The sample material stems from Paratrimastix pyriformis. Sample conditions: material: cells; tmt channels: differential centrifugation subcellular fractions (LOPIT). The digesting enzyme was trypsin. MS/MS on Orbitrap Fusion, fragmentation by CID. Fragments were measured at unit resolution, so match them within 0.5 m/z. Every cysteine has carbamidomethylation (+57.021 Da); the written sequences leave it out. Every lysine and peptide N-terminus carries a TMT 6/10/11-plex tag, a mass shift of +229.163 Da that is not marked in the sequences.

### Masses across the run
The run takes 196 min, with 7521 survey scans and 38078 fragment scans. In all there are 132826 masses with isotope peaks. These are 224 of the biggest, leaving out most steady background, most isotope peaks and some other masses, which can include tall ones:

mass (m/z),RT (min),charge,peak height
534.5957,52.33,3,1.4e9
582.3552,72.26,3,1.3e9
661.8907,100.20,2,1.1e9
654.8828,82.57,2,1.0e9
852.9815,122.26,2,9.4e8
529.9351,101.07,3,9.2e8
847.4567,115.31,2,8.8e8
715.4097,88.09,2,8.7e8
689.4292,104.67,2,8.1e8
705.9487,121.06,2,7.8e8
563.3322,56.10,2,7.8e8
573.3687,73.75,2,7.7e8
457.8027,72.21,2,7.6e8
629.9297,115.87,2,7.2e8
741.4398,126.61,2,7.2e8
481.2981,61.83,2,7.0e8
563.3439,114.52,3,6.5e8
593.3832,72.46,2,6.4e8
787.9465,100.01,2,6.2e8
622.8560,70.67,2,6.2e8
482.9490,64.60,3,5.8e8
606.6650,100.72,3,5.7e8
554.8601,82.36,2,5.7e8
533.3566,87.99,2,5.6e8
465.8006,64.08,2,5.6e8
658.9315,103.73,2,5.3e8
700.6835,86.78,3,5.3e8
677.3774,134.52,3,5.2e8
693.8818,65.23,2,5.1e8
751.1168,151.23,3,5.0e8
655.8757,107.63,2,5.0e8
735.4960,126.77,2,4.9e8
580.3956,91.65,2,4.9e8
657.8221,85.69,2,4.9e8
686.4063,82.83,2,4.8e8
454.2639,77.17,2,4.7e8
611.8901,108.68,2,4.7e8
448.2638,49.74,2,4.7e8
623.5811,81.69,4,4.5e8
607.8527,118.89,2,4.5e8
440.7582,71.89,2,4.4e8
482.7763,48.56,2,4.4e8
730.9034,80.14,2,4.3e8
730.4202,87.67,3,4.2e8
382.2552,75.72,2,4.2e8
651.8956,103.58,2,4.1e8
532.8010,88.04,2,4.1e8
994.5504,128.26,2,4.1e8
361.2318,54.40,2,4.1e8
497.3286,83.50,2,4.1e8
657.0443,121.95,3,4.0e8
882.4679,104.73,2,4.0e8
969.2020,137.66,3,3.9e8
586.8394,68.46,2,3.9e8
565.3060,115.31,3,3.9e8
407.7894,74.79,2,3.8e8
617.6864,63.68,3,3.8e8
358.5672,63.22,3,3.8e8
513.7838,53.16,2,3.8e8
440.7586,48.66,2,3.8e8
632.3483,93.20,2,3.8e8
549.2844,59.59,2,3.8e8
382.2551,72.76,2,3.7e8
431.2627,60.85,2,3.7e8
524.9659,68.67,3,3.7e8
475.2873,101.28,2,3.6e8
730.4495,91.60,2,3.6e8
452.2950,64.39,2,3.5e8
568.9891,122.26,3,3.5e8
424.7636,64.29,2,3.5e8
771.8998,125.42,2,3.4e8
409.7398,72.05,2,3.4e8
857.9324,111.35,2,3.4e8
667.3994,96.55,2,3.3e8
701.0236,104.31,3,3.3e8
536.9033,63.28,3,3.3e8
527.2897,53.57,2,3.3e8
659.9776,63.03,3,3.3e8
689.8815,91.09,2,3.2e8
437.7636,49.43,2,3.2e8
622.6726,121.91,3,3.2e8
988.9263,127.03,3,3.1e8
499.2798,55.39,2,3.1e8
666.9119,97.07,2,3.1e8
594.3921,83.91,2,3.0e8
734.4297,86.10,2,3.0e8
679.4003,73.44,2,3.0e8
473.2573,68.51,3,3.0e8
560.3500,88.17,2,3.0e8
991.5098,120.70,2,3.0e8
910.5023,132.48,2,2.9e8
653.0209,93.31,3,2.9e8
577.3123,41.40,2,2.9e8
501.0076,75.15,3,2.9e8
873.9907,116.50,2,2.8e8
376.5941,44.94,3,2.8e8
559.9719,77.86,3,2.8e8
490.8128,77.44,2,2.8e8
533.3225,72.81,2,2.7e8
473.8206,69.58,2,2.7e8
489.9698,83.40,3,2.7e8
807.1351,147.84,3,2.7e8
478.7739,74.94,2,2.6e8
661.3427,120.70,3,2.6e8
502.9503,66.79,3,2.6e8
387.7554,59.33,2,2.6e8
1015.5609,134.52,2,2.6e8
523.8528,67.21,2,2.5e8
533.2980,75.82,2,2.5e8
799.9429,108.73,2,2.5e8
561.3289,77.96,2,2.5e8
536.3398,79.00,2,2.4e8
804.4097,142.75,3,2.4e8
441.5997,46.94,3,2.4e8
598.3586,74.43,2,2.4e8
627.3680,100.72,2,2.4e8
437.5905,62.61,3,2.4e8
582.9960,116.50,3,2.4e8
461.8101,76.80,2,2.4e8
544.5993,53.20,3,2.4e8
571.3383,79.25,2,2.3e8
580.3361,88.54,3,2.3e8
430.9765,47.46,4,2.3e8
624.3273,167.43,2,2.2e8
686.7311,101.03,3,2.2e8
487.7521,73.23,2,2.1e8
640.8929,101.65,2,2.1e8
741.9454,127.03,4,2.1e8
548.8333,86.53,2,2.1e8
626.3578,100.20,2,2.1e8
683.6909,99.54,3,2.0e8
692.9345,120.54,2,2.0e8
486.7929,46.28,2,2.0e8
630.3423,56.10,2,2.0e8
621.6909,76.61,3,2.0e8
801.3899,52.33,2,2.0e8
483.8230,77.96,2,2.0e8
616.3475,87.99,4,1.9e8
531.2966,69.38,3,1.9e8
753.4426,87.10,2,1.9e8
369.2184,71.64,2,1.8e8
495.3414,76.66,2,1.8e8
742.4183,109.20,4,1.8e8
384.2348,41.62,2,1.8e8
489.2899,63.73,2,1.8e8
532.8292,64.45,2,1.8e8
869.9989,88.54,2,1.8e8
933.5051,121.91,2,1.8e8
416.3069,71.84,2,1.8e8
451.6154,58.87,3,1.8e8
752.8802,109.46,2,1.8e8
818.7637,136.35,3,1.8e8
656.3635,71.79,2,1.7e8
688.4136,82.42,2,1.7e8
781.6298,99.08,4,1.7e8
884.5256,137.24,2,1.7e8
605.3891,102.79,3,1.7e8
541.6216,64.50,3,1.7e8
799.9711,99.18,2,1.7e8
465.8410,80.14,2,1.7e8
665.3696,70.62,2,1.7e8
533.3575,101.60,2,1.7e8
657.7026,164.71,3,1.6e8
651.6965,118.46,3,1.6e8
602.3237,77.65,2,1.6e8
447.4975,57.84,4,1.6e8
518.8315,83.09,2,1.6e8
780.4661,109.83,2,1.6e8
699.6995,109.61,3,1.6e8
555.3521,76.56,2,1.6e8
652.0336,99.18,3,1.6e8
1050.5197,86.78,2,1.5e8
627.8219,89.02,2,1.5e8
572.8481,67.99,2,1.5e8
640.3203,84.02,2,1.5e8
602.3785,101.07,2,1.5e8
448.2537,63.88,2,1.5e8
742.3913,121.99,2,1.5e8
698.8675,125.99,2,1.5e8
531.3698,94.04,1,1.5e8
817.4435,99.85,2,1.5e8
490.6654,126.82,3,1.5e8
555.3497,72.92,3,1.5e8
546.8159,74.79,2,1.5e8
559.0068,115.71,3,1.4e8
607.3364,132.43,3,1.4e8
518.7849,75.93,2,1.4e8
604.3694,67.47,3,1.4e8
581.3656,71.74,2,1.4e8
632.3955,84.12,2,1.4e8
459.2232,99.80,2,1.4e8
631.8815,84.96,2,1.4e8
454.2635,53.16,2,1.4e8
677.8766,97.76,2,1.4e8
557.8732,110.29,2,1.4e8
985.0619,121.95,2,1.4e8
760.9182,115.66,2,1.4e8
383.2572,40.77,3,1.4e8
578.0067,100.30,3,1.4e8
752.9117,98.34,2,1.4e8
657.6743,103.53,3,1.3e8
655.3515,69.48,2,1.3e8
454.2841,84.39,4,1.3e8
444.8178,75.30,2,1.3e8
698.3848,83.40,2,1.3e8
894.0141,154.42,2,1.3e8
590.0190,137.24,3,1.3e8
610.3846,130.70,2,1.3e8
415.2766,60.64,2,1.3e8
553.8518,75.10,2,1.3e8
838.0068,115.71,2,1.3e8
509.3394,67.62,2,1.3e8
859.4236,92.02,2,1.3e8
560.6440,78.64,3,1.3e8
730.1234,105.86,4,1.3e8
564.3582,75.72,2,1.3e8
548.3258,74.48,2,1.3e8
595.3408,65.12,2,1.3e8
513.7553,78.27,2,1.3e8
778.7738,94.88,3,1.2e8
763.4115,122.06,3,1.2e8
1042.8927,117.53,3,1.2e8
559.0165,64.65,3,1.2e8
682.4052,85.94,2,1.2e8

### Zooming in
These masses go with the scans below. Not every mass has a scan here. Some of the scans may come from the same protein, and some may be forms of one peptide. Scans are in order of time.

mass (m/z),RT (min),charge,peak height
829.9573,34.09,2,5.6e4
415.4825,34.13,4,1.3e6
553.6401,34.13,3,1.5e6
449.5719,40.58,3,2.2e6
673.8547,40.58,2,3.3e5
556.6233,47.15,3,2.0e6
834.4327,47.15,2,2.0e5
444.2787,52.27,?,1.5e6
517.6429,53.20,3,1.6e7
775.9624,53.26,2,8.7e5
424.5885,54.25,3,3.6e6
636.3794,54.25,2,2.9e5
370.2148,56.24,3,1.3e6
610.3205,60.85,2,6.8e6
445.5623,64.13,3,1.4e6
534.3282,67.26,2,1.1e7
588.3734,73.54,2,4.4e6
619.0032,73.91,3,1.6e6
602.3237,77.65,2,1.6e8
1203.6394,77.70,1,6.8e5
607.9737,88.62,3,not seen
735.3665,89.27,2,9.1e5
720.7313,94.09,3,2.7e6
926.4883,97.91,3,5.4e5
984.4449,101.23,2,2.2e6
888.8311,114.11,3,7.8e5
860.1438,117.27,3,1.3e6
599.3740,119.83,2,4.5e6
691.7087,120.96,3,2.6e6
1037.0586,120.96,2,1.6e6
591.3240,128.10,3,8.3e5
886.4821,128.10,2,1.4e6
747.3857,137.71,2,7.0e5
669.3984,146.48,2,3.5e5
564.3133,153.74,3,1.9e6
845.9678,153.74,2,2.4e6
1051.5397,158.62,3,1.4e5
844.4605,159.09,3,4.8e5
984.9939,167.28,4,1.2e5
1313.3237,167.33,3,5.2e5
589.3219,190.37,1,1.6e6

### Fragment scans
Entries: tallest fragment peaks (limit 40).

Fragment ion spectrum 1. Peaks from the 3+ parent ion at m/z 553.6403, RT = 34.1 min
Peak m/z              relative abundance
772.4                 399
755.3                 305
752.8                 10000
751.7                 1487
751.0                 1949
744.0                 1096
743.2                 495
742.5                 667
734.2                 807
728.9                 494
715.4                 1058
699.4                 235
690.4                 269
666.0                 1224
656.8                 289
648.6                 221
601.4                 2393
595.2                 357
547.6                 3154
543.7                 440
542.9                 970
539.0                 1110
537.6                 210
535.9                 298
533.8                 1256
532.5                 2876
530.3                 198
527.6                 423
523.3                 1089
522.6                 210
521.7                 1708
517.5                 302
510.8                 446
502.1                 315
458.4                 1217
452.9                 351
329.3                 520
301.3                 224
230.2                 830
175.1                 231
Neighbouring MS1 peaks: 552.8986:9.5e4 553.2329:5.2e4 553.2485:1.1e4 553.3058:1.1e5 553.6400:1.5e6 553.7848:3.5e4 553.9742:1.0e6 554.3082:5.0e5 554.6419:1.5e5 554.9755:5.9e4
Matches:
1. VEHCKPSTSR: 0.99
Source protein: Large subunit ribosomal protein L21e (PAPYR_6954, A0ABQ8ULE5)
Fragment assignments:
* 175.1 = y(1)
* 301.3 = a(1)
* 329.3 = b(1)
* 452.9 = y(6)++
* 458.4 = b(2)
* 595.2 = b(3)
* 601.4 = y(8)++
* 666.0 = y(9)++
* 699.4 = b(8)++
* 734.2 = b(9)-H2O++
* 743.2 = b(9)++
* 755.3 = b(4)

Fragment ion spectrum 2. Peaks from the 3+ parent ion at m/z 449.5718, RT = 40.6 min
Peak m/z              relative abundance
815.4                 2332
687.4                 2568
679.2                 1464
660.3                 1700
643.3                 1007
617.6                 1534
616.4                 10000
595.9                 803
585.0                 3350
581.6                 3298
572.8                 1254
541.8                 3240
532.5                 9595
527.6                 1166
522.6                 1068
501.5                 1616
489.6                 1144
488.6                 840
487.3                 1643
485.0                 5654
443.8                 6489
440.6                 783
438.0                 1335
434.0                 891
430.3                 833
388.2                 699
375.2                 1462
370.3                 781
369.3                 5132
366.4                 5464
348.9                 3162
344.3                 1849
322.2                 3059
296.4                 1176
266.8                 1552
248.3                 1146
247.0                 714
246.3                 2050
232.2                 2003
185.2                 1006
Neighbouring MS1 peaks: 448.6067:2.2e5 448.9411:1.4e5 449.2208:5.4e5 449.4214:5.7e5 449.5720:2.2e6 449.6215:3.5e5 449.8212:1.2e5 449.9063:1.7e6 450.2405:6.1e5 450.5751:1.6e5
Matches:
1. LSGEAQYHGR: 0.99
Source protein: dCTP deaminase (PAPYR_8186, A0ABQ8UFS3)
Fragment assignments:
* 185.2 = y(3)++
* 232.2 = y(2)
* 266.8 = y(4)++
* 344.3 = b(5)++
* 366.4 = y(6)++
* 369.3 = y(3)
* 370.3 = y(3) M+1
* 430.3 = b(2)
* 443.8 = precursor-H2O+++
* 487.3 = b(3)
* 489.6 = b(7)++
* 616.4 = b(4)
* 617.6 = b(4) M+1
* 643.3 = y(5)-NH3
* 660.3 = y(5)
* 687.4 = b(5)
* 815.4 = b(6)

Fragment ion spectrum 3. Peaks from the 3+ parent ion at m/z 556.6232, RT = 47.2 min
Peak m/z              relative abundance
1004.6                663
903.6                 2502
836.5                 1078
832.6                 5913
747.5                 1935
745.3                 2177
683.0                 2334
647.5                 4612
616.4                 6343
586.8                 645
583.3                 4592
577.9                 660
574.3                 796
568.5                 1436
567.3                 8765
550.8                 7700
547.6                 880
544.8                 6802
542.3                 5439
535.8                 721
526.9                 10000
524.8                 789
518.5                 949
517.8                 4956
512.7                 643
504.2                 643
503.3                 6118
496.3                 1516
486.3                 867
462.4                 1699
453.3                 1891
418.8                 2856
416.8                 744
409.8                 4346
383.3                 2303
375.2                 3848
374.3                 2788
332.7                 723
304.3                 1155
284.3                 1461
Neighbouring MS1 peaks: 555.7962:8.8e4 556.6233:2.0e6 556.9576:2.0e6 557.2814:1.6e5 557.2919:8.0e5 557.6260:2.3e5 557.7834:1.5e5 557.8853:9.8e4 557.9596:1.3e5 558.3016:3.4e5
Matches:
1. HEAPTASELQAER: 0.99
Source protein: Glyoxylate reductase (PAPYR_9595, A0ABQ8UBM3)
Fragment assignments:
* 284.3 = b(3)++
* 304.3 = y(2)
* 332.7 = b(4)++
* 375.2 = y(3)
* 383.3 = b(5)++
* 409.8 = b(6)-H2O++
* 416.8 = y(7)++
* 418.8 = b(6)++
* 453.3 = b(7)-H2O++
* 462.4 = b(7)++
* 486.3 = y(4)-NH3
* 496.3 = b(2)
* 503.3 = y(4)
* 504.2 = y(4) M+1
* 517.8 = b(8)-H2O++
* 526.9 = b(8)++
* 550.8 = precursor-H2O+++
* 567.3 = b(3)
* 568.5 = b(3) M+1
* 574.3 = b(9)-H2O++
* 577.9 = y(11)-H2O++
* 583.3 = b(9)++
* 586.8 = y(11)++
* 616.4 = y(5)
* 647.5 = b(10)++
* 683.0 = b(11)++
* 745.3 = y(6)
* 747.5 = b(12)++ or b(5)-H2O
* 832.6 = y(7)
* 836.5 = b(6)
* 903.6 = y(8)
* 1004.6 = y(9)

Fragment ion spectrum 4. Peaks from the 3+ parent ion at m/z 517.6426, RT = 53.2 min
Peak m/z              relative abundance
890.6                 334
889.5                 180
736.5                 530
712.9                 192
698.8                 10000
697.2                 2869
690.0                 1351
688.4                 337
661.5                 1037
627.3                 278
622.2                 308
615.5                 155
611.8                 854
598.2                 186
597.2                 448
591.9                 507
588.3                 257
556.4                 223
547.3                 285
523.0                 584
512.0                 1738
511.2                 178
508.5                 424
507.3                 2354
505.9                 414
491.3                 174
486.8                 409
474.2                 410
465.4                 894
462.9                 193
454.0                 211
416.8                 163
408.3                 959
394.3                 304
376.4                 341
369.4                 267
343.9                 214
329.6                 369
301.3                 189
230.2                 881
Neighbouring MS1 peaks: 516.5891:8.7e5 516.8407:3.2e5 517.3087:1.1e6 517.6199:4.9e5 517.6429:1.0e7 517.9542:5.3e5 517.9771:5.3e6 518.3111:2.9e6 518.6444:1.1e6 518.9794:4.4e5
Matches:
1. VKENDMK: 0.99
Source protein: Large subunit ribosomal protein L21e (PAPYR_6954, A0ABQ8ULE5)
Fragment assignments:
* 343.9 = b(2)++
* 376.4 = y(1)
* 408.3 = b(3)++ or y(6)+++
* 465.4 = b(4)++
* 507.3 = y(2)
* 508.5 = y(2) M+1
* 512.0 = precursor-H2O+++
* 523.0 = b(5)++
* 588.3 = b(6)++
* 611.8 = y(6)++
* 736.5 = y(4)

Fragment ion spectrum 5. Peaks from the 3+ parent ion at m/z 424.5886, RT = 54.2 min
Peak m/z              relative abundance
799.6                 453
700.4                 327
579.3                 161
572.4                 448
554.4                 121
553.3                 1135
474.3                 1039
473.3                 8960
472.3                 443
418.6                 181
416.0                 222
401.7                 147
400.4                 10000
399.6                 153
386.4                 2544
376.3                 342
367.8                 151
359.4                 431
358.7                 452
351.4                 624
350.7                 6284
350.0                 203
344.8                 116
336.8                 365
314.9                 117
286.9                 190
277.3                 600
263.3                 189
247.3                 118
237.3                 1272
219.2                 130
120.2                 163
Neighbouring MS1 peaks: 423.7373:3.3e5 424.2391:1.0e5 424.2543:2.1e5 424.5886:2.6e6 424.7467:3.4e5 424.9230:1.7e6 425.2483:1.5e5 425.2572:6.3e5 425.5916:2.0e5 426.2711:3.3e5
Matches:
1. EGHFVPK: 0.99
Source protein: Large subunit ribosomal protein L21e (PAPYR_6954, A0ABQ8ULE5)
Fragment assignments:
* 237.3 = y(2)++
* 277.3 = b(3)++
* 350.7 = b(4)++
* 376.3 = y(1)
* 400.4 = b(5)++
* 473.3 = y(2)
* 474.3 = y(2) M+1
* 553.3 = b(3)
* 572.4 = y(3)
* 700.4 = b(4)
* 799.6 = b(5)

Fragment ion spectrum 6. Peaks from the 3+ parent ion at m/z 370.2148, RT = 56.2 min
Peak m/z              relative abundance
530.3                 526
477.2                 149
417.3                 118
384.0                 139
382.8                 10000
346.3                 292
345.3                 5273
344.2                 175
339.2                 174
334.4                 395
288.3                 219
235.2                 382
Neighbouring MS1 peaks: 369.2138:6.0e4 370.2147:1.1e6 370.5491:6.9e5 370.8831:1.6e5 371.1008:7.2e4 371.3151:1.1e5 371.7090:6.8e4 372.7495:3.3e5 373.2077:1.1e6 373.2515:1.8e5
Matches:
1. DPHIELR: 0.99
Source protein: Glyoxylate reductase (PAPYR_9595, A0ABQ8UBM3)
Fragment assignments:
* 288.3 = y(2)
* 334.4 = y(5)++
* 345.3 = b(1)
* 382.8 = y(6)++
* 530.3 = y(4)

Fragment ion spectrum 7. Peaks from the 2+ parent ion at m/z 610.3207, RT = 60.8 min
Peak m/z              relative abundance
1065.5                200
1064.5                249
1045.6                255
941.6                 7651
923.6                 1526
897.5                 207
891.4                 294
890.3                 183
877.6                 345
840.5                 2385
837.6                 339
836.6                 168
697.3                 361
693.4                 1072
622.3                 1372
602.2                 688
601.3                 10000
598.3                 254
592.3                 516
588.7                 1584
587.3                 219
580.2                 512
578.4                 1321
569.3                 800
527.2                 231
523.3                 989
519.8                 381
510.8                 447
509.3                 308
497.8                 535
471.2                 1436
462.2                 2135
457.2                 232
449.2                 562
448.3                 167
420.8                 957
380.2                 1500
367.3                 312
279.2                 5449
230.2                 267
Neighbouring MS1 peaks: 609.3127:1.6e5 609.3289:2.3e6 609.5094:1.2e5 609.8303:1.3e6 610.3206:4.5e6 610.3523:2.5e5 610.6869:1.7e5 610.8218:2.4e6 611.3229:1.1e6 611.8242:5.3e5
Matches:
1. HGVVAM(ox)TPY: 0.99
Source protein: Large subunit ribosomal protein L21e (PAPYR_6954, A0ABQ8ULE5)
Fragment assignments:
* 279.2 = y(2)
* 367.3 = b(1)
* 380.2 = y(3)
* 420.8 = b(6)++
* 462.2 = b(7)-H2O++
* 471.2 = b(7)++
* 509.3 = y(4)-H2O
* 519.8 = b(8)++
* 523.3 = b(3)
* 527.2 = y(4)
* 580.2 = y(5)-H2O
* 598.3 = y(5)
* 601.3 = precursor-H2O++
* 622.3 = b(4)
* 693.4 = b(5)
* 697.3 = y(6)
* 840.5 = b(6)
* 923.6 = b(7)-H2O
* 941.6 = b(7)

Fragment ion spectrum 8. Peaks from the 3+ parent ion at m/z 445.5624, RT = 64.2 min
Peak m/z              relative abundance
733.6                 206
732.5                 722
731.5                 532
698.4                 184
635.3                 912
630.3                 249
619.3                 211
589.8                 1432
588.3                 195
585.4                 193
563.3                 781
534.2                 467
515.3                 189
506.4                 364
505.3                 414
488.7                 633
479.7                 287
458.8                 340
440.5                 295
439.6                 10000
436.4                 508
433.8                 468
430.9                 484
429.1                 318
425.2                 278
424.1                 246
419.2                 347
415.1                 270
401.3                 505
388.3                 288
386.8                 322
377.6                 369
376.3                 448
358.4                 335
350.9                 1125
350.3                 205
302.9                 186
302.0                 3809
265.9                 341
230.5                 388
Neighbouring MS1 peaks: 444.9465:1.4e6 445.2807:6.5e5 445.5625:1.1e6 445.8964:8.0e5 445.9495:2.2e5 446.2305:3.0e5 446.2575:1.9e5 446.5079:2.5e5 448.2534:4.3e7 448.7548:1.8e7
Matches:
1. GFEHTDLMR: 0.75
Source protein: THO complex subunit 2 (PAPYR_1167, A0ABQ8US96), if the peptide is right
Fragment assignments:
* 350.9 = b(4)++
* 386.8 = y(6)++
* 419.2 = y(3)
* 439.6 = precursor-H2O+++
* 458.8 = b(6)++
* 534.2 = y(4)
* 563.3 = b(3)
* 635.3 = y(5)

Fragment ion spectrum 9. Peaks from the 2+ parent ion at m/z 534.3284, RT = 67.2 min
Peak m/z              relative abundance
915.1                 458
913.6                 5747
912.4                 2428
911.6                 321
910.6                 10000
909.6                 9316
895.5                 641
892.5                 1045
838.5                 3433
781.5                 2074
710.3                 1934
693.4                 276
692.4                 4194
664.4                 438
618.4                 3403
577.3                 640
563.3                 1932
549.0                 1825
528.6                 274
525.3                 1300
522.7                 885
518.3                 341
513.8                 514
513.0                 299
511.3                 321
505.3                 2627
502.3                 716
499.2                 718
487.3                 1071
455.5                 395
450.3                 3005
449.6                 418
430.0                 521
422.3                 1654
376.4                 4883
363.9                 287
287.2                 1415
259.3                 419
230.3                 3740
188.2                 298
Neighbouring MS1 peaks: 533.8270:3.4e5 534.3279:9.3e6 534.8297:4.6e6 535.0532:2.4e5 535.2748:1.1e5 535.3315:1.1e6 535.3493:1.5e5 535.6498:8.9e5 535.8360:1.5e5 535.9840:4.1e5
Matches: unknown

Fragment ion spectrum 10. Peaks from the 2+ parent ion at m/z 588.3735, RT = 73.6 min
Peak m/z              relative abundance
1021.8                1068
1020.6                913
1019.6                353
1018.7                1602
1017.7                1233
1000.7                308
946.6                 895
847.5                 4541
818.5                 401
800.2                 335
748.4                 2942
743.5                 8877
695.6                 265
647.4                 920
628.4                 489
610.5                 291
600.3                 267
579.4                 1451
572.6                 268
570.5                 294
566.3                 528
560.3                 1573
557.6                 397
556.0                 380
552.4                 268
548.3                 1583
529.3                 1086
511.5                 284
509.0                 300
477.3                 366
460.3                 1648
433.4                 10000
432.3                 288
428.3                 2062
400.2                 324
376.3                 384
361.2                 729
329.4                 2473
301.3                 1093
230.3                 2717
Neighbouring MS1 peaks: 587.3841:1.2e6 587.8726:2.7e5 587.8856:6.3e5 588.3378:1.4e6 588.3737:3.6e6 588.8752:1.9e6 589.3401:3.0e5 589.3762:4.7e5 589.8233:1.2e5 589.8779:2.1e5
Matches:
1. VVTVDGK: 0.99
Source protein: Ras small GTPase (PAPYR_6412, A0ABQ8UJA1)
Fragment assignments:
* 301.3 = a(1)
* 329.4 = b(1)
* 376.3 = y(1)
* 400.2 = a(2)
* 428.3 = b(2)
* 433.4 = y(2)
* 511.5 = b(3)-H2O
* 529.3 = b(3)
* 548.3 = y(3)
* 579.4 = precursor-H2O++
* 610.5 = b(4)-H2O
* 628.4 = b(4)
* 647.4 = y(4)
* 743.5 = b(5)
* 748.4 = y(5)
* 847.5 = y(6)

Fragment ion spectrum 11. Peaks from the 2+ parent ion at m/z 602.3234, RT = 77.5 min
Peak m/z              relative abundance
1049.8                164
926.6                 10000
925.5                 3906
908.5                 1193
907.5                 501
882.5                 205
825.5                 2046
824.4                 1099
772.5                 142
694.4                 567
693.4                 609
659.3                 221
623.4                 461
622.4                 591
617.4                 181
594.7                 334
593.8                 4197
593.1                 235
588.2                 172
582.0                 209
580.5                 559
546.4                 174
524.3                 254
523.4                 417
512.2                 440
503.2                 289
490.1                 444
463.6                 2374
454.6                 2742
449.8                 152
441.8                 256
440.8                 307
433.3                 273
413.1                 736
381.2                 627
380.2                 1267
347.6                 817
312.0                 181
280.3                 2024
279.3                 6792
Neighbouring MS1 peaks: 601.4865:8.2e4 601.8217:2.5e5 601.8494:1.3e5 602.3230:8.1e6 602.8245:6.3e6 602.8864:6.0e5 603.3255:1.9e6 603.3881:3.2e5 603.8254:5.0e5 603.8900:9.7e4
Against scan 7, the neutral mass is about 15.99 Da lighter. Shared peaks include scan 7's b(3), b(4), b(5), y(2) and y(3). Shifted by that mass, divided by the ion's charge: scan 7's b(6) to 824.4, b(7) to 925.5, b(7)++ to 463.6.
Matches:
1. HGVVAMTPY: 0.99
Source protein: Large subunit ribosomal protein L21e (PAPYR_6954, A0ABQ8ULE5)
Fragment assignments:
* 279.3 = y(2)
* 347.6 = b(5)++
* 380.2 = y(3)
* 463.6 = b(7)++
* 523.4 = b(3)
* 593.8 = precursor-H2O++
* 622.4 = b(4)
* 693.4 = b(5)
* 824.4 = b(6)
* 907.5 = b(7)-H2O
* 908.5 = b(7)-NH3
* 925.5 = b(7)

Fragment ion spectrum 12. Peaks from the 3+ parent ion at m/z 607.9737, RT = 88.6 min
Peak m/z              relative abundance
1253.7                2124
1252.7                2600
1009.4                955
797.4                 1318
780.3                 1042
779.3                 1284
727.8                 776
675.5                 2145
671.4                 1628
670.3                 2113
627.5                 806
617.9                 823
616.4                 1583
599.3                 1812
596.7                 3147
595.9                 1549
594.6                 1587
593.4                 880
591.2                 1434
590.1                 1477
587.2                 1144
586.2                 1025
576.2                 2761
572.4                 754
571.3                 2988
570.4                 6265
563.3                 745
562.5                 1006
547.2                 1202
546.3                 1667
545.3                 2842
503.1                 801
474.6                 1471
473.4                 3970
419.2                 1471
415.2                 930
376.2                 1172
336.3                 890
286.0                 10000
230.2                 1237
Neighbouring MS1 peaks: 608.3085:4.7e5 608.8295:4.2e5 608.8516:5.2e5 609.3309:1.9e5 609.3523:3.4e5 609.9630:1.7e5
Matches:
1. EWAYDDDQPPK: 0.98
Source protein: THO complex subunit 2 (PAPYR_1167, A0ABQ8US96)
Fragment assignments:
* 286.0 = y(3)++
* 376.2 = y(1)
* 473.4 = y(2)
* 545.3 = b(2)
* 570.4 = y(3)
* 571.3 = y(3) M+1
* 616.4 = b(3)
* 617.9 = b(8)-H2O++
* 675.5 = b(9)++
* 779.3 = b(4)
* 1009.4 = b(6)
* 1252.7 = b(8)
* 1253.7 = b(8) M+1

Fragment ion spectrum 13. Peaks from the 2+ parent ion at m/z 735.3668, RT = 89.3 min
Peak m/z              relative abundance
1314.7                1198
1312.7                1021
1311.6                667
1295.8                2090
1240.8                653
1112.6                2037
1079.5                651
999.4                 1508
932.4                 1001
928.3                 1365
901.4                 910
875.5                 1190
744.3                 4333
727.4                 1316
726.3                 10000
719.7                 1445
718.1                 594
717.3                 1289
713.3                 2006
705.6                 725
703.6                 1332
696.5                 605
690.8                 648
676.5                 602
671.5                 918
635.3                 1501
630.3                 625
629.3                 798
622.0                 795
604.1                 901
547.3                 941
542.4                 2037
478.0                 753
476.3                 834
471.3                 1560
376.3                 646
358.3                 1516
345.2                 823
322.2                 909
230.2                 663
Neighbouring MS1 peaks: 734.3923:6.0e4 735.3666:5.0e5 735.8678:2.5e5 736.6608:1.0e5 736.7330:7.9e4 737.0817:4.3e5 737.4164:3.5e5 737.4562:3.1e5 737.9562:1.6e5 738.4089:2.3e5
Matches:
1. QLASDMGFTDR: 0.99
Source protein: Dynein heavy chain 6 (PAPYR_2507, A0ABQ8UQE6)
Fragment assignments:
* 358.3 = b(1)
* 471.3 = b(2)
* 542.4 = b(3)
* 629.3 = b(4)
* 744.3 = b(5)
* 875.5 = b(6)
* 928.3 = y(8)
* 932.4 = b(7)
* 999.4 = y(9)
* 1079.5 = b(8)
* 1112.6 = y(10)
* 1295.8 = b(10)

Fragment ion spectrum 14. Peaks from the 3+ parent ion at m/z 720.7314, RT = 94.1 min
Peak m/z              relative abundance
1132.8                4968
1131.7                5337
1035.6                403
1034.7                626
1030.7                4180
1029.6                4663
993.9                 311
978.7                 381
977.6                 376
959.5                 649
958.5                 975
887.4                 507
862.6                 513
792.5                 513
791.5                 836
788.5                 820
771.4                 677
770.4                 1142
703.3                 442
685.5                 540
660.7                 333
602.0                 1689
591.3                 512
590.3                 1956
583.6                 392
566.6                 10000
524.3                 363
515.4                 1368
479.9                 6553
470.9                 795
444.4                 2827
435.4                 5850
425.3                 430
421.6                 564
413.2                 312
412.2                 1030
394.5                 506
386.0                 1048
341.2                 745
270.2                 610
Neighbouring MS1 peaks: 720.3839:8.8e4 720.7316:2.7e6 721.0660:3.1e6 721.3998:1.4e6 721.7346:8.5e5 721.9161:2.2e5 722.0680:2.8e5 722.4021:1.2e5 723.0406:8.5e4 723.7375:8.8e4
Matches:
1. MSAAPTVAAPGDAAPVVLHR: 0.99
Source protein: rRNA-processing protein PIN domain protein (PAPYR_10415, A0ABQ8UBQ0)
Fragment assignments:
* 425.3 = y(3)
* 444.4 = b(7)++
* 479.9 = b(8)++
* 515.4 = b(9)++
* 524.3 = y(4)
* 566.6 = y(11)++
* 590.3 = b(4)
* 591.3 = b(4) M+1
* 602.0 = y(12)++
* 685.5 = b(13)++
* 770.4 = b(6)-H2O
* 771.4 = b(6)-H2O M+1
* 788.5 = b(6)
* 791.5 = y(7)
* 792.5 = y(7) M+1
* 862.6 = y(8)
* 958.5 = b(8)
* 977.6 = y(9)
* 993.9 = b(19)++
* 1029.6 = b(9)
* 1034.7 = y(10)
* 1035.6 = y(10) M+1
* 1131.7 = y(11)

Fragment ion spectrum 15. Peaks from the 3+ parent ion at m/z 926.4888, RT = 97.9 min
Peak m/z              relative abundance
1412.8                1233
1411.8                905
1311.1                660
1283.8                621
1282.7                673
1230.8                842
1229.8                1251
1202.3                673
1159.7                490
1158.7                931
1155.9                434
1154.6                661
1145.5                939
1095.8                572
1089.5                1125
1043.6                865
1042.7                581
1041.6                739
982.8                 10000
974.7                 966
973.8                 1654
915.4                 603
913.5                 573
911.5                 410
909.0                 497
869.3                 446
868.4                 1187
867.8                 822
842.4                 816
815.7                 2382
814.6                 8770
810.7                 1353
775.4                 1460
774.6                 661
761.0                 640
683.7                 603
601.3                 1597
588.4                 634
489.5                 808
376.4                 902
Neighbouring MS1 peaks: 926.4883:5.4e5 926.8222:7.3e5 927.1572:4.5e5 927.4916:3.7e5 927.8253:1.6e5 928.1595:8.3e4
Matches:
1. ANADLQAQLQEHADNDPEVLK: 0.99
Source protein: Meiotic nuclear division protein 1 (PAPYR_4438, A0ABQ8ULH7)
Fragment assignments:
* 376.4 = y(1)
* 489.5 = y(2)
* 588.4 = y(3)
* 601.3 = b(4)
* 810.7 = b(13)++
* 814.6 = y(5)
* 815.7 = y(5) M+1
* 842.4 = b(6)
* 867.8 = b(14)++
* 911.5 = y(6)-H2O
* 913.5 = b(7)
* 973.8 = b(16)-H2O++ or b(16)-NH3++
* 982.8 = b(16)++
* 1041.6 = b(8)
* 1042.7 = b(8) M+1
* 1043.6 = y(7)
* 1089.5 = y(17)++
* 1095.8 = b(18)++
* 1145.5 = b(19)++
* 1154.6 = b(9)
* 1158.7 = y(8)
* 1159.7 = y(8) M+1
* 1229.8 = y(9)
* 1230.8 = y(9) M+1
* 1282.7 = b(10)
* 1283.8 = b(10) M+1
* 1411.8 = b(11)

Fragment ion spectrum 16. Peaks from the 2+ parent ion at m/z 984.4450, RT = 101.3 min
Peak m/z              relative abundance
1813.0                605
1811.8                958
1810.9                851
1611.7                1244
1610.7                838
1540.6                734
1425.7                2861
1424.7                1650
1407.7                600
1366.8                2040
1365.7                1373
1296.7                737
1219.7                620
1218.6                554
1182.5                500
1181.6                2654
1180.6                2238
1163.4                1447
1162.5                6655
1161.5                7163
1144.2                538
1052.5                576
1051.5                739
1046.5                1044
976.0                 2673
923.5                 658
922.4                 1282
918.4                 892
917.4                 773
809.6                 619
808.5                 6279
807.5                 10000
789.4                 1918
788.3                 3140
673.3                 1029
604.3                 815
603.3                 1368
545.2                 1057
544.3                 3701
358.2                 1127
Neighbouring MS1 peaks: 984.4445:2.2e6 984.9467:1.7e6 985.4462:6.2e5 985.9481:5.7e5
Matches:
1. QADEDEEDGFPSFPR: 0.99
Source protein: Clusterin-associated protein 1 (PAPYR_6152, A0ABQ8UN78)
Fragment assignments:
* 358.2 = b(1)
* 544.3 = b(3)
* 545.2 = b(3) M+1
* 603.3 = y(5)
* 673.3 = b(4)
* 788.3 = b(5)
* 789.4 = b(5) M+1
* 807.5 = y(7)
* 808.5 = y(7) M+1
* 917.4 = b(6)
* 922.4 = y(8)
* 923.5 = y(8) M+1
* 1046.5 = b(7)
* 1051.5 = y(9)
* 1052.5 = y(9) M+1
* 1144.2 = b(8)-NH3
* 1161.5 = b(8)
* 1162.5 = b(8) M+1
* 1180.6 = y(10)
* 1218.6 = b(9)
* 1365.7 = b(10)
* 1407.7 = y(12)-NH3
* 1424.7 = y(12)
* 1610.7 = y(14)

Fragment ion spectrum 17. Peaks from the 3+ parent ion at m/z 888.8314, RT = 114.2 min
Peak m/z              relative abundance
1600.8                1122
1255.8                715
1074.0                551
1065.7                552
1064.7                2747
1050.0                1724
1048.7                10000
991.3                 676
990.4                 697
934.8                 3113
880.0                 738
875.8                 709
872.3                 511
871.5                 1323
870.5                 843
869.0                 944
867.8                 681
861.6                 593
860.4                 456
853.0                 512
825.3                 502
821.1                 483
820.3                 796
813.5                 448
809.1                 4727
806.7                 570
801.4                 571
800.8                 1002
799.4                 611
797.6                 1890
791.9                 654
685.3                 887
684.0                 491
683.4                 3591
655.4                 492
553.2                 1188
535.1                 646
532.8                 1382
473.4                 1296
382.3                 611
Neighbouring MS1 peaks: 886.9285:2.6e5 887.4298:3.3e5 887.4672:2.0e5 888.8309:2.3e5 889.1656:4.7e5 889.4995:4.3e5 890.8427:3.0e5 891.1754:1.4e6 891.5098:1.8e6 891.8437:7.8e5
Matches:
1. QTQSGAFVPPADTAPAVNPLPK: 0.60
Source protein: ThiF family protein (PAPYR_6469, A0ABQ8UKV1), if the peptide is right
Fragment assignments:
* 473.4 = y(2)
* 532.8 = y(8)++
* 683.4 = y(4)
* 791.9 = b(14)-H2O++
* 797.6 = y(5)
* 800.8 = b(14)++ or y(14)-NH3++
* 809.1 = y(14)++
* 934.8 = b(17)++
* 1048.7 = b(8)
* 1064.7 = y(8)
* 1065.7 = y(8) M+1
* 1600.8 = b(14)

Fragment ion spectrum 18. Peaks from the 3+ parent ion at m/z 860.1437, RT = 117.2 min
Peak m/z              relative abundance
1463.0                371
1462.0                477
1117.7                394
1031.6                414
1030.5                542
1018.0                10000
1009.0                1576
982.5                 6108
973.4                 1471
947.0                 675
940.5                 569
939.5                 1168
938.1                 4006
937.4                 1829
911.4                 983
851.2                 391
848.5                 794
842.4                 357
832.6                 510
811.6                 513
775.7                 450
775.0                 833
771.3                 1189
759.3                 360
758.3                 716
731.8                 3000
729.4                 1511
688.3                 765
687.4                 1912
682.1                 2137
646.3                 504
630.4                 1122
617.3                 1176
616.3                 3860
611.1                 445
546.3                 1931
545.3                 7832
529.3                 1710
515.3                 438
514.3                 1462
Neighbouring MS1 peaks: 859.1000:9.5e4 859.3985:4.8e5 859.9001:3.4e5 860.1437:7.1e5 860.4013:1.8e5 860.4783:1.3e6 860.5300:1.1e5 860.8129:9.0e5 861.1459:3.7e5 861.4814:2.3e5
Matches:
1. QGVPSLQPIAAAVSGGGTAAAPATTR: 0.90
Source protein: Uncharacterized protein (PAPYR_5221, A0ABQ8UI81)
Fragment assignments:
* 514.3 = b(3)
* 515.3 = b(3) M+1
* 545.3 = y(5)
* 546.3 = y(5) M+1
* 616.3 = y(6)
* 617.3 = y(6) M+1
* 682.1 = b(12)++
* 687.4 = y(7)
* 688.3 = y(7) M+1
* 731.8 = b(13)++
* 758.3 = y(8)
* 759.3 = y(8) M+1
* 775.0 = b(14)++
* 842.4 = y(9)-NH3
* 937.4 = b(19)-H2O++
* 939.5 = b(7)
* 940.5 = b(7) M+1
* 973.4 = y(11) or b(20)-H2O++
* 982.5 = b(20)++
* 1018.0 = b(21)++
* 1030.5 = y(12)
* 1031.6 = y(12) M+1
* 1117.7 = y(13)
* 1462.0 = b(13)
* 1463.0 = b(13) M+1

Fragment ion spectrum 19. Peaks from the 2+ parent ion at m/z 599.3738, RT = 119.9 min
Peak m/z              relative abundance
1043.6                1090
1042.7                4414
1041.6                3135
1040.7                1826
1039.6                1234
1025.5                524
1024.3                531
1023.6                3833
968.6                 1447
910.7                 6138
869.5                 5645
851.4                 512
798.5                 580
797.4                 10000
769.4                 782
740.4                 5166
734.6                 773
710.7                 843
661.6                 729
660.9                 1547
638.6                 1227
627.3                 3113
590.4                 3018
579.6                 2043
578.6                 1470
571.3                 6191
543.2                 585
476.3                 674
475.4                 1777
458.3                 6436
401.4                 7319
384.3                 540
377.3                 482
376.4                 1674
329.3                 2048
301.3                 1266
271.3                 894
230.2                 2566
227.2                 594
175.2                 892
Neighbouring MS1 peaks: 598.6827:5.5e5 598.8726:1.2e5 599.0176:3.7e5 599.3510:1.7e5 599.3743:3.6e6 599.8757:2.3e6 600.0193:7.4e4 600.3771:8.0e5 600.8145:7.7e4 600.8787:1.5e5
Matches:
1. VELPELLR: 0.99
Source protein: Glyoxylate reductase (PAPYR_9595, A0ABQ8UBM3)
Fragment assignments:
* 175.2 = y(1)
* 301.3 = a(1)
* 329.3 = b(1)
* 384.3 = y(3)-NH3
* 401.4 = y(3)
* 458.3 = b(2)
* 543.2 = a(3)
* 571.3 = b(3)
* 590.4 = precursor-H2O++
* 627.3 = y(5)
* 740.4 = y(6)
* 797.4 = b(5)
* 798.5 = b(5) M+1
* 851.4 = y(7)-H2O
* 869.5 = y(7)
* 910.7 = b(6)
* 1023.6 = b(7)

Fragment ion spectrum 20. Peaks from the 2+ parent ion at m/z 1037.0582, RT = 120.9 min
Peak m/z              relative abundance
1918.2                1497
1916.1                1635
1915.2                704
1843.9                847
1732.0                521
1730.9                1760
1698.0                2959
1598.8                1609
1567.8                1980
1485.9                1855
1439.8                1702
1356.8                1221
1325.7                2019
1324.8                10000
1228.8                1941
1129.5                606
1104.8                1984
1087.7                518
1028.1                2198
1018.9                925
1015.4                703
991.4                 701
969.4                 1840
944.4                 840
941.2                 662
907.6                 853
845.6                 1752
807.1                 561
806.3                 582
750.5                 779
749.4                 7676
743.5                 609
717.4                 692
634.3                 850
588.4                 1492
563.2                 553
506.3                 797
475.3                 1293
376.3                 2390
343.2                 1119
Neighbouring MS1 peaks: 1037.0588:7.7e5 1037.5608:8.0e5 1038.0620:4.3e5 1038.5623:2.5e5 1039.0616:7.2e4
Matches:
1. LYGADGYCVQELVK: 0.99
Source protein: Clusterin-associated protein 1 (PAPYR_6152, A0ABQ8UN78)
Fragment assignments:
* 343.2 = b(1)
* 376.3 = y(1)
* 475.3 = y(2)
* 506.3 = b(2)
* 563.2 = b(3)
* 588.4 = y(3)
* 634.3 = b(4) or y(8)++
* 717.4 = y(4)
* 749.4 = b(5)
* 750.5 = b(5) M+1
* 806.3 = b(6)
* 845.6 = y(5)
* 944.4 = y(6)
* 969.4 = b(7)
* 1028.1 = precursor-H2O++
* 1087.7 = y(7)-NH3
* 1104.8 = y(7)
* 1129.5 = b(8)
* 1228.8 = b(9)
* 1324.8 = y(9)
* 1325.7 = y(9) M+1
* 1356.8 = b(10)
* 1439.8 = y(10)
* 1485.9 = b(11)
* 1567.8 = y(12)
* 1598.8 = b(12)
* 1698.0 = b(13)
* 1730.9 = y(13)
* 1732.0 = y(13) M+1

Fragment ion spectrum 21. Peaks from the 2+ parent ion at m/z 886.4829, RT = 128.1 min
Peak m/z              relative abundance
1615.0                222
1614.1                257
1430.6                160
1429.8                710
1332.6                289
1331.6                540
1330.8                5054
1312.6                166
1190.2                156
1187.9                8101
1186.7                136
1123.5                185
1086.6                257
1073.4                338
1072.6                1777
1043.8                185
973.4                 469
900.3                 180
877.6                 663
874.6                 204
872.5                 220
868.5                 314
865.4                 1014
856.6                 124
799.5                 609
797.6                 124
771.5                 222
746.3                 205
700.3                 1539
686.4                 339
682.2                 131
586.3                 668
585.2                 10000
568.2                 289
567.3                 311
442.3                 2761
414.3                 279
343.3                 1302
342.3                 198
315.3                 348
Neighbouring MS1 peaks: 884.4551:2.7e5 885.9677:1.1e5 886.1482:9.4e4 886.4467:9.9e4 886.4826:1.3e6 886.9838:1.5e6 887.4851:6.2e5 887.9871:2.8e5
Matches:
1. LVPFLTGDDPAGQGR: 0.99
Source protein: MmpL efflux pump (PAPYR_11017, A0ABQ8U8Y6)
Fragment assignments:
* 315.3 = a(1)
* 343.3 = b(1)
* 414.3 = a(2)
* 442.3 = b(2)
* 567.3 = y(6)-H2O
* 585.2 = y(6)
* 586.3 = y(6) M+1
* 686.4 = b(4)
* 700.3 = y(7)
* 771.5 = a(5)
* 799.5 = b(5)
* 877.6 = precursor-H2O++
* 973.4 = y(10)
* 1072.6 = b(8)
* 1086.6 = y(11)
* 1187.9 = b(9)
* 1312.6 = y(13)-H2O
* 1330.8 = y(13)
* 1331.6 = y(13) M+1
* 1429.8 = y(14)
* 1430.6 = y(14) M+1

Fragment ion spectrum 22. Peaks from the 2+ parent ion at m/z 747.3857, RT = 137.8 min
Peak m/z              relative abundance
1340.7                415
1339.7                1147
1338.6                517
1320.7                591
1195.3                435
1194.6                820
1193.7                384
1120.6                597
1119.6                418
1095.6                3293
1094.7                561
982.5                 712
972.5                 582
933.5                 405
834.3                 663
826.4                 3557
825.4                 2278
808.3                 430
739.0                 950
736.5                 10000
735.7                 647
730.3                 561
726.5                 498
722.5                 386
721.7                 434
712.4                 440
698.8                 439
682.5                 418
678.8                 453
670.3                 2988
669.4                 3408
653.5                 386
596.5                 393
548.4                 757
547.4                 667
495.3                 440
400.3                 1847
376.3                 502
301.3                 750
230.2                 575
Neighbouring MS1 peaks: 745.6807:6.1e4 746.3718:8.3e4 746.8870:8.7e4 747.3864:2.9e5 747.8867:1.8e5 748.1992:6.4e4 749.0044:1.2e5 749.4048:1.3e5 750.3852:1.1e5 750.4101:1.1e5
Matches:
1. AVFYDFFAER: 0.99
Source protein: ThiF family protein (PAPYR_6469, A0ABQ8UKV1)
Fragment assignments:
* 301.3 = b(1)
* 400.3 = b(2)
* 547.4 = b(3)
* 669.4 = y(5)
* 682.5 = a(4)
* 825.4 = b(5)
* 972.5 = b(6)
* 1119.6 = b(7)
* 1193.7 = y(9)

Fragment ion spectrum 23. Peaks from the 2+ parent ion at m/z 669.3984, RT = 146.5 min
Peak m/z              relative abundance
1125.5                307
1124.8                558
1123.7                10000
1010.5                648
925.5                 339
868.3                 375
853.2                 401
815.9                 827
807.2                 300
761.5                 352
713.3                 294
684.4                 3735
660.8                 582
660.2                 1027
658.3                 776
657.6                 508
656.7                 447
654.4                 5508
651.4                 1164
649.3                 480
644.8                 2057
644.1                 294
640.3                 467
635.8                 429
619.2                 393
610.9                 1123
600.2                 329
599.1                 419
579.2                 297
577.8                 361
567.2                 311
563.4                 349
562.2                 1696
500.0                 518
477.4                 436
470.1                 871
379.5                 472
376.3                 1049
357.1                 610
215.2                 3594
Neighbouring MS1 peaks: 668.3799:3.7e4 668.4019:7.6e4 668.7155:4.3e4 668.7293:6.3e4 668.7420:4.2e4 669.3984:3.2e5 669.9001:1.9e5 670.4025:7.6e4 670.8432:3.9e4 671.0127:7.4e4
Matches:
1. TPLIPSGDLPV: 0.90
Source protein: MmpL efflux pump (PAPYR_11017, A0ABQ8U8Y6)
Fragment assignments:
* 215.2 = y(2)
* 654.4 = b(4)
* 660.2 = precursor-H2O++
* 684.4 = y(7)
* 1010.5 = b(8)
* 1123.7 = b(9)
* 1124.8 = b(9) M+1

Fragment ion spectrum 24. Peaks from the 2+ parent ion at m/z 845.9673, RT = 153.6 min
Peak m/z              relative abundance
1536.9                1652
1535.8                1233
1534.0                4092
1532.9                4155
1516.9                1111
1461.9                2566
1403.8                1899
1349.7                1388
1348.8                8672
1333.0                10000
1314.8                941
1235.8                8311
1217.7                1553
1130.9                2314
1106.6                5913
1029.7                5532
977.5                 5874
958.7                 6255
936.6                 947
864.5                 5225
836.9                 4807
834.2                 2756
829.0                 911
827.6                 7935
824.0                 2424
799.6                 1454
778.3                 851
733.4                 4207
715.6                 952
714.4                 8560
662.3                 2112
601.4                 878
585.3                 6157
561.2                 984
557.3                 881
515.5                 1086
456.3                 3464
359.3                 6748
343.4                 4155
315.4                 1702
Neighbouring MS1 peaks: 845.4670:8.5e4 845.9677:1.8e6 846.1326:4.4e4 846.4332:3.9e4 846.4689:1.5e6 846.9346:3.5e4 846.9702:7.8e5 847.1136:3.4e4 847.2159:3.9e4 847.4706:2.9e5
Matches:
1. LLEEIMATSDALR: 0.99
Source protein: Lightoid family protein (PAPYR_633, A0ABQ8UUV2)
Fragment assignments:
* 315.4 = a(1)
* 343.4 = b(1)
* 359.3 = y(3)
* 456.3 = b(2)
* 557.3 = a(3)
* 561.2 = y(5)
* 585.3 = b(3)
* 662.3 = y(6)
* 714.4 = b(4)
* 733.4 = y(7)
* 799.6 = a(5)
* 827.6 = b(5)
* 836.9 = precursor-H2O++
* 864.5 = y(8)
* 958.7 = b(6)
* 977.5 = y(9)
* 1029.7 = b(7)
* 1106.6 = y(10)
* 1130.9 = b(8)
* 1217.7 = b(9)
* 1235.8 = y(11)
* 1314.8 = b(10)-H2O
* 1348.8 = y(12)
* 1349.7 = y(12) M+1
* 1403.8 = b(11)
* 1516.9 = b(12)

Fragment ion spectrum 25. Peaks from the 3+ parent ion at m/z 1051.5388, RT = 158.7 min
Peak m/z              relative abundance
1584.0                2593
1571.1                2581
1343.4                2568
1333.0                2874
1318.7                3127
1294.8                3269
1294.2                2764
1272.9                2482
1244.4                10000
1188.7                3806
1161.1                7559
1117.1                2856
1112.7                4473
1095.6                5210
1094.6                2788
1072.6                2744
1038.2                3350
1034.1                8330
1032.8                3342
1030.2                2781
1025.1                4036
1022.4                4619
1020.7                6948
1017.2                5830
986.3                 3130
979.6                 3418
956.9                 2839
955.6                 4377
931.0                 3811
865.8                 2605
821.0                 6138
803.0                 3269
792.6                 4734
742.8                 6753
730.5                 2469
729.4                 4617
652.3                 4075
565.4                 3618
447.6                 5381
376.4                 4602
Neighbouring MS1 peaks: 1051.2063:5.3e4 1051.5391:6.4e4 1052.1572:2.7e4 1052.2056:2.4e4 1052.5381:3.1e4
Matches:
1. GDITITPFNPQAVGCASVDLTLSNEFR isolated at M+1: 0.90
Source protein: dCTP deaminase (PAPYR_8186, A0ABQ8UFS3)
Fragment assignments:
* 565.4 = y(4)
* 652.3 = y(5)
* 729.4 = b(5)
* 730.5 = b(5) M+1
* 792.6 = b(13)++
* 821.0 = b(14)++
* 979.6 = y(8)
* 1020.7 = b(18)-H2O++
* 1094.6 = y(9)
* 1188.7 = b(9)
* 1294.2 = b(23)++
* 1584.0 = b(13)

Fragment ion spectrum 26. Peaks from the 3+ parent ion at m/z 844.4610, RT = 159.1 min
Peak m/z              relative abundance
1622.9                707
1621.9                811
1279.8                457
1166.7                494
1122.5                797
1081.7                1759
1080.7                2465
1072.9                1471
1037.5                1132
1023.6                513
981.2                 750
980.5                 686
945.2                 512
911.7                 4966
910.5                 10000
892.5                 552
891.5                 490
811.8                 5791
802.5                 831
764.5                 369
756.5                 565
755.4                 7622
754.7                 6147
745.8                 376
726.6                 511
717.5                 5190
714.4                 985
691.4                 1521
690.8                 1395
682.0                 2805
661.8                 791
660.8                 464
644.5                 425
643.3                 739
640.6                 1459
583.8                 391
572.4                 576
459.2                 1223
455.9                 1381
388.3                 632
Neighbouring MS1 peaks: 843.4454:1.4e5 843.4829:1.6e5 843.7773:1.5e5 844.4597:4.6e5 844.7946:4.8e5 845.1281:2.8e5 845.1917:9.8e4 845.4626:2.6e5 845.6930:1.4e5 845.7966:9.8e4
Matches:
1. LWAYQCDLTAGLPVAAIAVNR: 0.99
Source protein: THO complex subunit 2 (PAPYR_1167, A0ABQ8US96)
Fragment assignments:
* 388.3 = y(3)
* 455.9 = y(9)++
* 459.2 = y(4)
* 583.8 = b(7)++
* 640.6 = b(8)++
* 643.3 = y(6)
* 690.8 = b(9)++
* 714.4 = y(7)
* 717.5 = b(10)-H2O++
* 726.6 = b(10)++
* 745.8 = b(11)-H2O++
* 754.7 = b(11)++
* 802.5 = b(12)-H2O++
* 811.8 = b(12)++
* 891.5 = b(5)
* 892.5 = y(9)-H2O
* 910.5 = y(9)
* 911.7 = y(9) M+1
* 945.2 = b(15)++
* 980.5 = b(16)++
* 1023.6 = y(10)
* 1037.5 = b(17)++
* 1072.9 = b(18)++
* 1080.7 = y(11)
* 1081.7 = y(11) M+1
* 1279.8 = b(8)
* 1621.9 = b(12)

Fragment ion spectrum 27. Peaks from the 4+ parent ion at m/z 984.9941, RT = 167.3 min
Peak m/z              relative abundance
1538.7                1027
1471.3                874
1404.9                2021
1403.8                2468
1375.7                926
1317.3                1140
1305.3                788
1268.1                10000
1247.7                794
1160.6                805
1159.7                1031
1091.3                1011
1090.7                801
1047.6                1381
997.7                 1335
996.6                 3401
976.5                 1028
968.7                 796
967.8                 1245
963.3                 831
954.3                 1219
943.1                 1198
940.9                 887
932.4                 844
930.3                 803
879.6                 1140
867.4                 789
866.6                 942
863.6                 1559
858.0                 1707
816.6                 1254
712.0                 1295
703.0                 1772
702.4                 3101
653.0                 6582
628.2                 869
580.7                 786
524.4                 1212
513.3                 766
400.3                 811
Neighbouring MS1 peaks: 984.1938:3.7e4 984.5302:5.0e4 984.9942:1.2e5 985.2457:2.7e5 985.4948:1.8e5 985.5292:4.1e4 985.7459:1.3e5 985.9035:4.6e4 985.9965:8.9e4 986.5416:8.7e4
Matches:
1. QYNLDLAQEVPAWGIEYQSDVEYPALSDLGPAR: 0.90
Source protein: Smpdl3a protein (PAPYR_9755, A0ABQ8U7H0)
Fragment assignments:
* 400.3 = y(4)
* 513.3 = y(5)
* 524.4 = b(7)++
* 580.7 = y(11)++
* 653.0 = b(9)++
* 702.4 = b(10)++
* 863.6 = b(5)
* 879.6 = b(13)++
* 940.9 = y(17)++
* 976.5 = b(6)
* 996.6 = y(10)
* 997.7 = y(10) M+1
* 1047.6 = b(7)
* 1090.7 = y(20)++
* 1159.7 = y(11)
* 1160.6 = y(11) M+1
* 1317.3 = y(24)++
* 1403.8 = b(10)
* 1404.9 = b(10) M+1
* 1471.3 = b(23)++

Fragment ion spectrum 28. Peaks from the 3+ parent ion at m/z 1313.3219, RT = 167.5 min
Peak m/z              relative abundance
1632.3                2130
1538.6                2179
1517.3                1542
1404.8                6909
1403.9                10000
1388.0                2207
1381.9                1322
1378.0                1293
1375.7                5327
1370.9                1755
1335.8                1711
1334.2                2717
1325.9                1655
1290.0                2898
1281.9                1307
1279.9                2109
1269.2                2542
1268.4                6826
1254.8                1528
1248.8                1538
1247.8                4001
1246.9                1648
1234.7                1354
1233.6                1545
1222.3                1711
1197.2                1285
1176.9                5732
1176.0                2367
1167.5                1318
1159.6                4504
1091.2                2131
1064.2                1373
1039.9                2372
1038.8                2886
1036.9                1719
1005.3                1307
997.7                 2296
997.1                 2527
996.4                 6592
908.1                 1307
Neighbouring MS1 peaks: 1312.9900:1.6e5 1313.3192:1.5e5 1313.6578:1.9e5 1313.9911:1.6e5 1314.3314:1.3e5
Matches:
1. QYNLDLAQEVPAWGIEYQSDVEYPALSDLGPAR isolated at M+1: 0.55
Source protein: Smpdl3a protein (PAPYR_9755, A0ABQ8U7H0), if the peptide is right
Fragment assignments:
* 996.4 = y(10)
* 1159.6 = y(11)
* 1370.9 = y(13)-NH3
* 1381.9 = y(25)++
* 1388.0 = y(13)
* 1403.9 = b(10)
* 1404.8 = b(10) M+1

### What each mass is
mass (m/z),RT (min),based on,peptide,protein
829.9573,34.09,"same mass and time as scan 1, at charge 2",VEHCKPSTSR,Large subunit ribosomal protein L21e (A0ABQ8ULE5)
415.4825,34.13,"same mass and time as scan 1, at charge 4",VEHCKPSTSR,Large subunit ribosomal protein L21e (A0ABQ8ULE5)
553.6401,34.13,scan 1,VEHCKPSTSR,Large subunit ribosomal protein L21e (A0ABQ8ULE5)
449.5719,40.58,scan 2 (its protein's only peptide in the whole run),LSGEAQYHGR,dCTP deaminase (A0ABQ8UFS3) (rests on one peptide)
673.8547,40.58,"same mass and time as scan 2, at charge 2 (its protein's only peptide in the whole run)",LSGEAQYHGR,dCTP deaminase (A0ABQ8UFS3) (rests on one peptide)
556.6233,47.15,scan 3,HEAPTASELQAER,Glyoxylate reductase (A0ABQ8UBM3)
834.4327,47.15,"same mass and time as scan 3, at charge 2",HEAPTASELQAER,Glyoxylate reductase (A0ABQ8UBM3)
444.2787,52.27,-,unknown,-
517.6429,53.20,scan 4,VKENDMK,Large subunit ribosomal protein L21e (A0ABQ8ULE5)
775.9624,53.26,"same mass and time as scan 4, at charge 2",VKENDMK,Large subunit ribosomal protein L21e (A0ABQ8ULE5)
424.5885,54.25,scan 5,EGHFVPK,Large subunit ribosomal protein L21e (A0ABQ8ULE5)
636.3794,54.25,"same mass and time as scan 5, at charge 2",EGHFVPK,Large subunit ribosomal protein L21e (A0ABQ8ULE5)
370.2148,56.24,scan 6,DPHIELR,Glyoxylate reductase (A0ABQ8UBM3)
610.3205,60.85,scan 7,HGVVAM(ox)TPY,Large subunit ribosomal protein L21e (A0ABQ8ULE5)
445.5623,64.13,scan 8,GFEHTDLMR (uncertain),"THO complex subunit 2 (A0ABQ8US96), if the peptide is right"
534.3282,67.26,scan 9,unknown,-
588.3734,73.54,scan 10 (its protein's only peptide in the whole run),VVTVDGK,Ras small GTPase (A0ABQ8UJA1) (rests on one peptide)
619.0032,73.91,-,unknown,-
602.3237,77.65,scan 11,HGVVAMTPY,Large subunit ribosomal protein L21e (A0ABQ8ULE5)
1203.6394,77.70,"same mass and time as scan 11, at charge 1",HGVVAMTPY,Large subunit ribosomal protein L21e (A0ABQ8ULE5)
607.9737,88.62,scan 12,EWAYDDDQPPK,THO complex subunit 2 (A0ABQ8US96)
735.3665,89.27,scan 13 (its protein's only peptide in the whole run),QLASDMGFTDR,Dynein heavy chain 6 (A0ABQ8UQE6) (rests on one peptide)
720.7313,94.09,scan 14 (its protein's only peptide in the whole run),MSAAPTVAAPGDAAPVVLHR,rRNA-processing protein PIN domain protein (A0ABQ8UBQ0) (rests on one peptide)
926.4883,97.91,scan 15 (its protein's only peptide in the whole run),ANADLQAQLQEHADNDPEVLK,Meiotic nuclear division protein 1 (A0ABQ8ULH7) (rests on one peptide)
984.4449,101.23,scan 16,QADEDEEDGFPSFPR,Clusterin-associated protein 1 (A0ABQ8UN78)
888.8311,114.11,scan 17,QTQSGAFVPPADTAPAVNPLPK (uncertain),"ThiF family protein (A0ABQ8UKV1), if the peptide is right"
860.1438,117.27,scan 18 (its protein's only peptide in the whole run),QGVPSLQPIAAAVSGGGTAAAPATTR,Uncharacterized protein (A0ABQ8UI81) (rests on one peptide)
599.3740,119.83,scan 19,VELPELLR,Glyoxylate reductase (A0ABQ8UBM3)
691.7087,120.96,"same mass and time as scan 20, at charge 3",LYGADGYCVQELVK,Clusterin-associated protein 1 (A0ABQ8UN78)
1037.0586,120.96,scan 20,LYGADGYCVQELVK,Clusterin-associated protein 1 (A0ABQ8UN78)
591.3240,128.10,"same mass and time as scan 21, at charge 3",LVPFLTGDDPAGQGR,MmpL efflux pump (A0ABQ8U8Y6)
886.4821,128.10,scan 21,LVPFLTGDDPAGQGR,MmpL efflux pump (A0ABQ8U8Y6)
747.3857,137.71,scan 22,AVFYDFFAER,ThiF family protein (A0ABQ8UKV1)
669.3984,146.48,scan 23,TPLIPSGDLPV,MmpL efflux pump (A0ABQ8U8Y6)
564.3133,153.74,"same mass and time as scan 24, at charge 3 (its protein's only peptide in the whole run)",LLEEIMATSDALR,Lightoid family protein (A0ABQ8UUV2) (rests on one peptide)
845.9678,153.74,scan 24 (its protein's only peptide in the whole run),LLEEIMATSDALR,Lightoid family protein (A0ABQ8UUV2) (rests on one peptide)
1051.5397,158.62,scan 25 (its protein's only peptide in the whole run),GDITITPFNPQAVGCASVDLTLSNEFR isolated at M+1,dCTP deaminase (A0ABQ8UFS3) (rests on one peptide)
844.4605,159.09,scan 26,LWAYQCDLTAGLPVAAIAVNR,THO complex subunit 2 (A0ABQ8US96)
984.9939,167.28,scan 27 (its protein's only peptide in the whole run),QYNLDLAQEVPAWGIEYQSDVEYPALSDLGPAR,Smpdl3a protein (A0ABQ8U7H0) (rests on one peptide)
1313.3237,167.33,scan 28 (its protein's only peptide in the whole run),QYNLDLAQEVPAWGIEYQSDVEYPALSDLGPAR isolated at M+1 (uncertain),"Smpdl3a protein (A0ABQ8U7H0), if the peptide is right (rests on one peptide)"
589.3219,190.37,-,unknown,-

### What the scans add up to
- Scans 1, 4, 5, 7 and 11: 4 peptides of Large subunit ribosomal protein L21e (PAPYR_6954, A0ABQ8ULE5). These scans cover residues 9-17, 38-47, 54-60 and 82-88 of its 103 residues.
- Scans 2 and 25: 2 peptides of dCTP deaminase (PAPYR_8186, A0ABQ8UFS3). These scans cover residues 54-80 and 194-203 of its 209 residues.
- Scans 3, 6 and 19: 3 peptides of Glyoxylate reductase (PAPYR_9595, A0ABQ8UBM3). These scans cover residues 7-13 and 165-185 of its 304 residues.
- Scans 12 and 26: 2 peptides of THO complex subunit 2 (PAPYR_1167, A0ABQ8US96). These scans cover residues 184-194 and 664-684 of its 1030 residues. Scan 8 may belong here too.
- Scans 16 and 20: 2 peptides of Clusterin-associated protein 1 (PAPYR_6152, A0ABQ8UN78). These scans cover residues 87-100 and 297-311 of its 438 residues.
- Scans 21 and 23: 2 peptides of MmpL efflux pump (PAPYR_11017, A0ABQ8U8Y6). These scans cover residues 793-807 and 1227-1237 of its 1237 residues.